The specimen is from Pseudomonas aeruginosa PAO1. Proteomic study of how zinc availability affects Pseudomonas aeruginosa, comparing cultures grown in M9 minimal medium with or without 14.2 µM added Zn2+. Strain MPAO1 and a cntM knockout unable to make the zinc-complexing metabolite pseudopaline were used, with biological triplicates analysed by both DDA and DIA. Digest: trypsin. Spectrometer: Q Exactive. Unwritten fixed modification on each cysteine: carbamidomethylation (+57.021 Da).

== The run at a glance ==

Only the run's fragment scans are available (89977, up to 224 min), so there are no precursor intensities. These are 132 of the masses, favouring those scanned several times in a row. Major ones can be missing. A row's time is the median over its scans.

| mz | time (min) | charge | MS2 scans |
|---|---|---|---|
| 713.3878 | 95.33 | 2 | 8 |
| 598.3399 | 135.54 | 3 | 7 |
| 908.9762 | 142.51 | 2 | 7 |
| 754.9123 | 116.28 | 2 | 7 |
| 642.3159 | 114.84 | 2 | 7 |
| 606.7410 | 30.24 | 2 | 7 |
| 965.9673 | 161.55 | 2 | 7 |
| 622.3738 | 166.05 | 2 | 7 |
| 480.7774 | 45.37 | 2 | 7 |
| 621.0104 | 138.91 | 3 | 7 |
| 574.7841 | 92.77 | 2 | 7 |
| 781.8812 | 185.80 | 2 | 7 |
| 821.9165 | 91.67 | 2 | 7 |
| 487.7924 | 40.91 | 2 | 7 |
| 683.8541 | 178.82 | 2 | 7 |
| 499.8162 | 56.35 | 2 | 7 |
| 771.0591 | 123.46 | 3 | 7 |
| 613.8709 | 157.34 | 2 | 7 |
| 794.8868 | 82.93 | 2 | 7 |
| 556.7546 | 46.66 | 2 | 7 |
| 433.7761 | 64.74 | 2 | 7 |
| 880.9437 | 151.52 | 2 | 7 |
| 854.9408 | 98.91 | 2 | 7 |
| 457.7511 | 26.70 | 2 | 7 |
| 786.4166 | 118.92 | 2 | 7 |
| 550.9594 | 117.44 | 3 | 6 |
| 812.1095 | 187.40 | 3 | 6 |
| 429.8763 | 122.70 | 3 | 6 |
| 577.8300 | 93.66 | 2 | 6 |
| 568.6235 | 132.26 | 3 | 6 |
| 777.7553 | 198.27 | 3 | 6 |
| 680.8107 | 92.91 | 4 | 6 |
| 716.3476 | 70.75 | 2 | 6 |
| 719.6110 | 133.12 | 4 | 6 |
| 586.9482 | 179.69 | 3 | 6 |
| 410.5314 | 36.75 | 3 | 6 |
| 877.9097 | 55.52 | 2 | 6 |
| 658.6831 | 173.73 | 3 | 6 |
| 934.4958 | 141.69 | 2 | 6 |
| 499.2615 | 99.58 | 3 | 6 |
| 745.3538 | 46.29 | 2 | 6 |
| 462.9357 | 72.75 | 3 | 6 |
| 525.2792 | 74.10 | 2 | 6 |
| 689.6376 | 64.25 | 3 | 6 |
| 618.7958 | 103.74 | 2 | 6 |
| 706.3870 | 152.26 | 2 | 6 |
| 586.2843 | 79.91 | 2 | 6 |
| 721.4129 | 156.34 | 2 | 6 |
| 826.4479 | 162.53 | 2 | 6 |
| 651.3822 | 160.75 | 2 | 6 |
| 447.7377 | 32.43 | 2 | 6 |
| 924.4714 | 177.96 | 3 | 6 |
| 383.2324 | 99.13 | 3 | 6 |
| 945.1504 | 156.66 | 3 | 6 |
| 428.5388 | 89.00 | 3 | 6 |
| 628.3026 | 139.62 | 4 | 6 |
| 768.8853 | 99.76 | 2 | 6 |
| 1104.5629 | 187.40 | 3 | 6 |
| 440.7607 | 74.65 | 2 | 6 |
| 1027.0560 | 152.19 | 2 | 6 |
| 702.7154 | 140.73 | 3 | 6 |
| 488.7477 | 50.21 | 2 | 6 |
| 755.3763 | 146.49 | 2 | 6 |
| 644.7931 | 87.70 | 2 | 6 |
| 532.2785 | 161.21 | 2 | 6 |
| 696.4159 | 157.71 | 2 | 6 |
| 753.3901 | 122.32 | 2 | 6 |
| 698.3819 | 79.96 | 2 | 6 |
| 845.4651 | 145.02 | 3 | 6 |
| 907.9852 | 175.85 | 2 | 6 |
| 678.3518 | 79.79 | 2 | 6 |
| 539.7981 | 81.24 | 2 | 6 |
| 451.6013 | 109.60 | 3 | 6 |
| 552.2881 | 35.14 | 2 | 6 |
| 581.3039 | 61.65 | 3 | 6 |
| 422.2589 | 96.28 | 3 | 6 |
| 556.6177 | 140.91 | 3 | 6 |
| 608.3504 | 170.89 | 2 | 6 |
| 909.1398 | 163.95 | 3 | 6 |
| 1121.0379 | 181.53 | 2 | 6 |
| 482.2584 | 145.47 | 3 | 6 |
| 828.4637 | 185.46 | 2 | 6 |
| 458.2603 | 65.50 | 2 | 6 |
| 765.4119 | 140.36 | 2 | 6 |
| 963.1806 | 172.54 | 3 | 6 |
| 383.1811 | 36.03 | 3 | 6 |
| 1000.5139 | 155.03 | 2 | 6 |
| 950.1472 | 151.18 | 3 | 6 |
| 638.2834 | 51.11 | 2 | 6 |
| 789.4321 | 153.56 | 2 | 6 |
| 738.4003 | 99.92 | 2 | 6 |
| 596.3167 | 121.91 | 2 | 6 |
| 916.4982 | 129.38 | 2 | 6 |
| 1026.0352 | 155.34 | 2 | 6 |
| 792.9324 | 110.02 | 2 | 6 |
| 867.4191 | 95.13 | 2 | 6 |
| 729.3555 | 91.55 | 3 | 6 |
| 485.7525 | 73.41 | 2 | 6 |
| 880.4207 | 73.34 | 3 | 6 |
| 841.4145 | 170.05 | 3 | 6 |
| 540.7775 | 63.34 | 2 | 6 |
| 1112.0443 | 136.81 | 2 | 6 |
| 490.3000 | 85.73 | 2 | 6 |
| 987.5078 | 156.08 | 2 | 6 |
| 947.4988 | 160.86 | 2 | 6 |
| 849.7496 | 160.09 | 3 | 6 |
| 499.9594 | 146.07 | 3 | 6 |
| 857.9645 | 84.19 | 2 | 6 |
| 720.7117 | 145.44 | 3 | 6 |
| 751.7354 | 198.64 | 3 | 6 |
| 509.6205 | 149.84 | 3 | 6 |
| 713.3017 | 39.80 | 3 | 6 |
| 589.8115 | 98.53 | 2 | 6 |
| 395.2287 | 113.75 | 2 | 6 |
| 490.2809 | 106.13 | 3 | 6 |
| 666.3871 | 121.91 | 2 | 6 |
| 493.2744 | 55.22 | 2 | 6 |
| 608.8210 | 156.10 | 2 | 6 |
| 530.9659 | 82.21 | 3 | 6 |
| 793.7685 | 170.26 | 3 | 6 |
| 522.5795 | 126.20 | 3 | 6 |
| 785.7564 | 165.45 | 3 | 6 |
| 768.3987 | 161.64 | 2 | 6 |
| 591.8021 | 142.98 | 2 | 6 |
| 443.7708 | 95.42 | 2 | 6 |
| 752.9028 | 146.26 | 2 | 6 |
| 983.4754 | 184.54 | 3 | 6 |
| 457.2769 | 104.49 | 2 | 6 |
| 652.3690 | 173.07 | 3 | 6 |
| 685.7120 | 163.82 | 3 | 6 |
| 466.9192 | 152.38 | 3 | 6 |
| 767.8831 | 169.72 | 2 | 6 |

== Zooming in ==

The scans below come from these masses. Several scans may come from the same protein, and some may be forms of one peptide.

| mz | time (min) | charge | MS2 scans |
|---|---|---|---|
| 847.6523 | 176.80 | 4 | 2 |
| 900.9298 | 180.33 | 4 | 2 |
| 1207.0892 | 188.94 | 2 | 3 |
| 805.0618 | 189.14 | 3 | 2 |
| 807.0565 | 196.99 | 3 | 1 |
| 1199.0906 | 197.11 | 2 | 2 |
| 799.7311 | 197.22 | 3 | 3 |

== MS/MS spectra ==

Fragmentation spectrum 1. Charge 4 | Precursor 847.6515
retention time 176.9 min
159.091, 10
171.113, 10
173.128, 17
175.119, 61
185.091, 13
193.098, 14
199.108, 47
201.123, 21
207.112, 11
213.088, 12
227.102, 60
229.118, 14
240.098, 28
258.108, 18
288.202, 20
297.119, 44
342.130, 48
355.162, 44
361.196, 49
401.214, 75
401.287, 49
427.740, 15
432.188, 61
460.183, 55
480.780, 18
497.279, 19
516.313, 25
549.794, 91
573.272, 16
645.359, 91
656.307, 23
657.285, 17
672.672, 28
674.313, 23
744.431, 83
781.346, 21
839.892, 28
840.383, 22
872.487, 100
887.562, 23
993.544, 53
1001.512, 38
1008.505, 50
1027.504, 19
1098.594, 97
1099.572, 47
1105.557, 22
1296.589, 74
Fragment annotation:
872.487: y7
1098.594: y9
645.359: y5
549.794: y9++
744.431: y6
175.119: y1
227.102: PE internal
460.183: b4-H2O
401.287: y3
342.130: PED internal
199.108: PE-CO internal
297.119: b3-H2O
355.162: PEQ internal
1001.512: y8
240.098: b2-H2O
516.313: y4
674.313: b6-H2O
201.123: IS internal
288.202: y2
258.108: b2
173.128: IS-CO internal
573.272: b5-H2O
427.740: y7-H2O++
229.118: EV internal
185.091: DP-CO internal
213.088: DP internal
Best hit: EQGYLTYAEVNDHLPEDISDPEQVEDIIR (90%)

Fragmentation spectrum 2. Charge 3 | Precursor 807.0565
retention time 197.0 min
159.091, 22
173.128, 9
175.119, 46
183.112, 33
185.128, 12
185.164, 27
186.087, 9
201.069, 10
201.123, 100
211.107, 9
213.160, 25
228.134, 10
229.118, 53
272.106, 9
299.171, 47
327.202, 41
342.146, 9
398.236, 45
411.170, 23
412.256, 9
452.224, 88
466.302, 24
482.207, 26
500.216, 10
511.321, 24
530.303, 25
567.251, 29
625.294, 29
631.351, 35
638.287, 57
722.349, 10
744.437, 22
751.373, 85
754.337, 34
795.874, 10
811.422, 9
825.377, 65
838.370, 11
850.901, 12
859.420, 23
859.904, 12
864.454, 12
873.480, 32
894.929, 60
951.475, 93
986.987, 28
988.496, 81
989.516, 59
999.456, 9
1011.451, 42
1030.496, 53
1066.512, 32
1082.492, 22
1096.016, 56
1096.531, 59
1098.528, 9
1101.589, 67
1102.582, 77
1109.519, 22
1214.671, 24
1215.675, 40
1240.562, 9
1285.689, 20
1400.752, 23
Fragment annotation: no ion series assigned
Best hit: no peptide assigned

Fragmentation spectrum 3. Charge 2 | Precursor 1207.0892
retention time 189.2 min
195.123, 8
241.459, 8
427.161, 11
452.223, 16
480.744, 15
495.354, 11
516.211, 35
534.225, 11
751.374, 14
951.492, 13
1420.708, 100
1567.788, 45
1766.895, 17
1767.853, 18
Fragment annotation:
1420.708: y13
1567.788: y14
516.211: b5-H2O
1766.895: y16
452.223: y3
751.374: y6
951.492: y8
534.225: b5
Best hit: EVM(ox)SAIAQFPGTVDSILADYNR (90%)

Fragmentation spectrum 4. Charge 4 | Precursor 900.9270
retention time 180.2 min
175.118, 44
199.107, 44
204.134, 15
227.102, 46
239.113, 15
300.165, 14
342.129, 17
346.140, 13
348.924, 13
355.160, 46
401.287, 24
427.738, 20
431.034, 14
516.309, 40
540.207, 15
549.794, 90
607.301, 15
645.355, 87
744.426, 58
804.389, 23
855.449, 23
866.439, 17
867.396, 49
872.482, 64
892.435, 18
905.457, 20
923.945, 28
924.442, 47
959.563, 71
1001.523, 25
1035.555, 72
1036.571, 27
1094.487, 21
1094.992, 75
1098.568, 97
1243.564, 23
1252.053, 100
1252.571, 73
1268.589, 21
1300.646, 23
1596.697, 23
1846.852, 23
Against scan 1, the neutral mass is about 213.10 Da heavier. The peaks in common include scan 1's y1, y3, y4, y5, y6, y7, y8 and y9++.
Fragment annotation:
1252.053: b22++
1098.568: y9
549.794: y9++
645.355: y5
872.482: y7
744.426: y6
867.396: b15++
924.442: b16++ iso1
227.102: PE internal
355.160: PEQ internal
175.118: y1
199.107: PE-CO internal
516.309: y4
923.945: b16++
1001.523: y8
401.287: y3
1596.697: b14
1846.852: b16
855.449: y7-NH3
804.389: b7
1243.564: b22-NH3++
1300.646: y11
1094.487: b19++
1268.589: b11
905.457: b8
427.738: y7-H2O++
342.129: PED internal
607.301: y10++
Best hit: GREQGYLTYAEVNDHLPEDISDPEQVEDIIR (90%)

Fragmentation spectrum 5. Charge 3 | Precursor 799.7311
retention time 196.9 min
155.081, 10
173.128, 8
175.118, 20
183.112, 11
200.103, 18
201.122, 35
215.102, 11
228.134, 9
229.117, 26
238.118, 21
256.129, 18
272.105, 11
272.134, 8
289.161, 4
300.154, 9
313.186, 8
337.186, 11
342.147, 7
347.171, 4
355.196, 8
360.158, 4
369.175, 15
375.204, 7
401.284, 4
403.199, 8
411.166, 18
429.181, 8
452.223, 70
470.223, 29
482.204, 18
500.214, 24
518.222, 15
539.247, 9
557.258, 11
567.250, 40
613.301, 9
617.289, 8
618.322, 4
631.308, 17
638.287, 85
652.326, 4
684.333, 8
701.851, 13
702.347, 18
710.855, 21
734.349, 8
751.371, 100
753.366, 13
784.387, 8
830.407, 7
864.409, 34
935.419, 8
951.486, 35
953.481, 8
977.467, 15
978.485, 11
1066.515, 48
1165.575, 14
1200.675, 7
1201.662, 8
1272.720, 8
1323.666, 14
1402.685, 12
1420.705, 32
Relative to scan 3, the neutral mass is about 15.99 Da lighter. Recurring here: scan 3's y3, y6, y8 and y13. Shifted by that mass: that scan's b5 to 518.222.
Fragment annotation:
751.371: y6
638.287: y5
452.223: y3
1066.515: y9
567.250: y4
201.122: a2
951.486: y8
1420.705: y13
470.223: PGTVD internal
229.117: b2
500.214: b5-H2O
710.855: y13++
238.118: PGT-H2O internal
175.118: y1
256.129: PGT internal
702.347: b7
200.103: AQ internal
631.308: b6
518.222: b5
977.467: b9
1165.575: y10
701.851: y13-H2O++
1402.685: y13-H2O
557.258: PGTVDS internal
215.102: VD internal
155.081: PG internal
300.154: LAD internal
613.301: b6-H2O
272.134: y2-NH3
784.387: y14++
429.181: b4-H2O
734.349: y6-NH3
684.333: b7-H2O
313.186: IAQ internal
403.199: MSAI internal
355.196: PGTV internal
830.407: b8
342.147: b3-H2O
360.158: b3
347.171: AQF internal
289.161: y2
Best hit: EVMSAIAQFPGTVDSILADYNR (99%)

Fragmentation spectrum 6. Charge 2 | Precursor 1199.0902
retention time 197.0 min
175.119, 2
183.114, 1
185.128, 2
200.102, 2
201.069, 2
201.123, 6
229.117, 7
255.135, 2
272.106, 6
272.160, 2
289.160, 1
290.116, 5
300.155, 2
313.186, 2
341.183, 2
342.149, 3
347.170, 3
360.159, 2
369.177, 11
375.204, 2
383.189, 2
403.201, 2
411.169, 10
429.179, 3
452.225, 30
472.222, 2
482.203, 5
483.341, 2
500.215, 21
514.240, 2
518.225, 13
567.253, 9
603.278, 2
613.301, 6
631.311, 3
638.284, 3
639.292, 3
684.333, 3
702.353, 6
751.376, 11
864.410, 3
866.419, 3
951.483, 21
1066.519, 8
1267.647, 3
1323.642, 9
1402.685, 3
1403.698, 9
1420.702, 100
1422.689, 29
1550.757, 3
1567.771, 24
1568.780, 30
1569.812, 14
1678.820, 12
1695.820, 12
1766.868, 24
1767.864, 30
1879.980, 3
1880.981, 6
The same neutral mass as scan 5, at another charge and at about the same time. Recurring here: that scan's y2, y3, y4, y5, y6, y8, y9 and y13.
Fragment annotation:
1420.702: y13
1568.780: y14 iso1
452.225: y3
1767.864: y16 iso1
1766.868: y16
1567.771: y14
951.483: y8
500.215: b5-H2O
518.225: b5
1695.820: y15
1678.820: y15-NH3
751.376: y6
1323.642: y12
1403.698: y13-NH3
567.253: y4
1066.519: y9
229.117: b2
272.106: MSA-H2O internal
702.353: b7
613.301: b6-H2O
1880.981: y17 iso1
201.123: a2
290.116: MSA internal
342.149: b3-H2O
1550.757: y14-NH3
1402.685: y13-H2O
631.311: b6
638.284: y5
347.170: AQF internal
1879.980: y17
429.179: b4-H2O
684.333: b7-H2O
313.186: IAQ internal
200.102: AQ internal
175.119: y1
360.159: b3
300.155: LAD internal
272.160: SAI internal
403.201: MSAI internal
185.128: AI internal
289.160: y2
Best hit: EVMSAIAQFPGTVDSILADYNR (99%)

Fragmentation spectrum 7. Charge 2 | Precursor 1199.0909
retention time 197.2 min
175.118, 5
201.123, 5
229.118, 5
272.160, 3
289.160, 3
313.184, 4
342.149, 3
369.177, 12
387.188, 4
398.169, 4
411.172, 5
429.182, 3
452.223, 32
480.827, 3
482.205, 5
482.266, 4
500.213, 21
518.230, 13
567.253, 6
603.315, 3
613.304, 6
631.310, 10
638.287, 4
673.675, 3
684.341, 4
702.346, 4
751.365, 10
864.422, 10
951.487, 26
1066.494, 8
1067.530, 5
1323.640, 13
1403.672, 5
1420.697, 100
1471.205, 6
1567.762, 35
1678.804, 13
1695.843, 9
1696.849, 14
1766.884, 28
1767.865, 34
Same precursor as scan 6 and at about the same time. Recurring here: scan 6's y5, y6, y8, y12, y13, y14, y15 and y16.
Fragment annotation:
1420.697: y13
1567.762: y14
452.223: y3
1766.884: y16
951.487: y8
500.213: b5-H2O
1696.849: y15 iso1
518.230: b5
1678.804: y15-NH3
1323.640: y12
751.365: y6
631.310: b6
1695.843: y15
613.304: b6-H2O
567.253: y4
175.118: y1
201.123: a2
229.118: b2
1403.672: y13-NH3
684.341: b7-H2O
638.287: y5
313.184: IAQ internal
702.346: b7
429.182: b4-H2O
603.315: a6
342.149: b3-H2O
289.160: y2
272.160: SAI internal
Best hit: EVMSAIAQFPGTVDSILADYNR (99%)

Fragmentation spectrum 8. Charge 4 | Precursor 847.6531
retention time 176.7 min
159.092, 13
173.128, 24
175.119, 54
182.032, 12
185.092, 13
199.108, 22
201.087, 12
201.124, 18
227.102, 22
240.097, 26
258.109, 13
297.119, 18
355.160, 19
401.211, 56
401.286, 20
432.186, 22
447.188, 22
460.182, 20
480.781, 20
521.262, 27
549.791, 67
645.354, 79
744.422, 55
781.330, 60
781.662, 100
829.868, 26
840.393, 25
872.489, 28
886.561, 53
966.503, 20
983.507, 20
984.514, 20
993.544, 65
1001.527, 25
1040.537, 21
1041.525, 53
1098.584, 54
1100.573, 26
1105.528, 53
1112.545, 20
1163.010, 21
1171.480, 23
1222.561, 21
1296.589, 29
The same precursor as scan 1 and at about the same time. Shared peaks include scan 1's y1, y3, y5, y6, y7, y8, y9 and y9++.
Fragment annotation:
645.354: y5
549.791: y9++
744.422: y6
1098.584: y9
175.119: y1
872.489: y7
240.097: b2-H2O
1001.527: y8
1222.561: y21-H2O++
401.286: y3
460.182: b4-H2O
984.514: y8-NH3
983.507: y8-H2O
355.160: PEQ internal
297.119: b3-H2O
258.109: b2
Best hit: EQGYLTYAEVNDHLPEDISDPEQVEDIIR (90%)

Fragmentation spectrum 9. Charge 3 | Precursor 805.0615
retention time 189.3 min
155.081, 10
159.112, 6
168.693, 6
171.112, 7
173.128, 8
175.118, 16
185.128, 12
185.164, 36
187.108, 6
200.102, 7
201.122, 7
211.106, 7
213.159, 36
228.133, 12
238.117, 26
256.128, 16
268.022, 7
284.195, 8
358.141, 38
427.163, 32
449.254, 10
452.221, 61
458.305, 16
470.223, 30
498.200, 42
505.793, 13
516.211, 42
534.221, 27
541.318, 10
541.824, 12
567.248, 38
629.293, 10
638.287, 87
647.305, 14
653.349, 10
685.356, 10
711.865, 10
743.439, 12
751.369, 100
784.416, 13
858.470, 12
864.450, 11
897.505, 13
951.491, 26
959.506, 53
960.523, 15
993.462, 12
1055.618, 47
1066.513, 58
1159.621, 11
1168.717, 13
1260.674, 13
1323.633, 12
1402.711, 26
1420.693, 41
The same neutral mass as scan 3, at another charge and at about the same time. Recurring here: scan 3's b5, y3, y6, y8 and y13.
Fragment annotation:
751.369: y6
638.287: y5
452.221: y3
1066.513: y9
516.211: b5-H2O
1420.693: y13
567.248: y4
358.141: b3-H2O
470.223: b5-CH4SO
534.221: b5
951.491: y8
1402.711: y13-H2O
238.117: PGT-H2O internal
175.118: y1
256.128: PGT internal
647.305: b6
993.462: b9
185.128: AI internal
1323.633: y12
864.450: y7
155.081: PG internal
629.293: b6-H2O
200.102: AQ internal
211.106: b2-H2O
201.122: a2
Best hit: EVM(ox)SAIAQFPGTVDSILADYNR (99%)
Probable co-eluting peptide: VLAESGLNIIAATSLTDAAQQVVK/3 at m/z 804.78, with b2 213.159, b3 284.195, y7 743.439, b8 784.416, b9 897.505, y9 959.506, y11 1159.621, y12 1260.674

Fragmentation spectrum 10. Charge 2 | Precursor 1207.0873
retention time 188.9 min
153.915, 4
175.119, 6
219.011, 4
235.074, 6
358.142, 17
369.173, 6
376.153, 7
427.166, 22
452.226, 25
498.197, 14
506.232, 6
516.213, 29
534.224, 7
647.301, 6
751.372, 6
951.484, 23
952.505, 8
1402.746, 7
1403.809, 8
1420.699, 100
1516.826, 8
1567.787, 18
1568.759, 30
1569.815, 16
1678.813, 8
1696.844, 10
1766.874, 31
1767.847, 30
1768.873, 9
Same neutral mass as scan 9, at another charge and at about the same time. Shared peaks include scan 9's b5, b6, y1, y3, y6, y8 and y13.
Fragment annotation:
1420.699: y13
1766.874: y16
516.213: b5-H2O
452.226: y3
951.484: y8
1567.787: y14
358.142: b3-H2O
1678.813: y15-NH3
534.224: b5
376.153: b3
647.301: b6
751.372: y6
235.074: M(ox)S internal
175.119: y1
Best hit: EVM(ox)SAIAQFPGTVDSILADYNR (90%)

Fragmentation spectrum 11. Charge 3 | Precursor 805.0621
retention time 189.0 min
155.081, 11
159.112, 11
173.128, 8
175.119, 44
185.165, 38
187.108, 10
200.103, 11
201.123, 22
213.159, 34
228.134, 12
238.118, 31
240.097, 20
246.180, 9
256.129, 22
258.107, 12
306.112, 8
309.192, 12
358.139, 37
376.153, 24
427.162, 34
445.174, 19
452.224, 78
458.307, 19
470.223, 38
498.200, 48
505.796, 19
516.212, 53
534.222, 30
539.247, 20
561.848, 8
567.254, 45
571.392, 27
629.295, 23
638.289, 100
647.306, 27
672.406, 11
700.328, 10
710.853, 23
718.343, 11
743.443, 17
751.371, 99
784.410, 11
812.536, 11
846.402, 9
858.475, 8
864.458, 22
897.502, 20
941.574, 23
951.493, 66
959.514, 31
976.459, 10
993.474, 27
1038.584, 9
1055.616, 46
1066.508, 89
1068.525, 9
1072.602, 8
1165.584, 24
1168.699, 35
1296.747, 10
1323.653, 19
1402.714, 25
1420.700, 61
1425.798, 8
The same neutral mass as scan 3, at another charge and at about the same time. Shared peaks include scan 3's b5, y3, y6, y8 and y13.
Fragment annotation:
638.289: y5
751.371: y6
1066.508: y9
452.224: y3
951.493: y8
1420.700: y13
516.212: b5-H2O
567.254: y4
175.119: y1
470.223: b5-CH4SO
358.139: b3-H2O
238.118: PGT-H2O internal
534.222: b5
647.306: b6
993.474: b9
1165.584: y10
376.153: b3
710.853: y13++
629.295: b6-H2O
201.123: a2
256.129: PGT internal
864.458: y7
1323.653: y12
445.174: b4-H2O
155.081: PG internal
718.343: b7
200.103: AQ internal
700.328: b7-H2O
846.402: b8
306.112: M(ox)SA internal
Best hit: EVM(ox)SAIAQFPGTVDSILADYNR (99%)
Probable co-eluting peptide: VLAESGLNIIAATSLTDAAQQVVK/3 at m/z 804.78, with b2 213.159, y2 246.180, y6 672.406, y7 743.443, b9 897.502, y9 959.514, y10 1072.602

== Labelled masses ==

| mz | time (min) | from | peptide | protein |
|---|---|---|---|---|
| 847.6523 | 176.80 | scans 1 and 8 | EQGYLTYAEVNDHLPEDISDPEQVEDIIR | rpoD |
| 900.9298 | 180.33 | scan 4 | GREQGYLTYAEVNDHLPEDISDPEQVEDIIR | rpoD |
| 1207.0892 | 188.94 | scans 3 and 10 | EVM(ox)SAIAQFPGTVDSILADYNR | rpoD |
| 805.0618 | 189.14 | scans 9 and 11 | EVM(ox)SAIAQFPGTVDSILADYNR | rpoD |
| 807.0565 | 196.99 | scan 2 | unlabelled | - |
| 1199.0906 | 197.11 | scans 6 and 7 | EVMSAIAQFPGTVDSILADYNR | rpoD |
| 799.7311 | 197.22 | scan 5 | EVMSAIAQFPGTVDSILADYNR | rpoD |

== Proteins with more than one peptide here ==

- Scans 1, 3, 4, 5, 6, 7, 8, 9, 10 and 11: 3 peptides of RNA polymerase sigma factor RpoD (rpoD, P26480). These scans cover residues 18-48 and 131-152 of its 617 residues.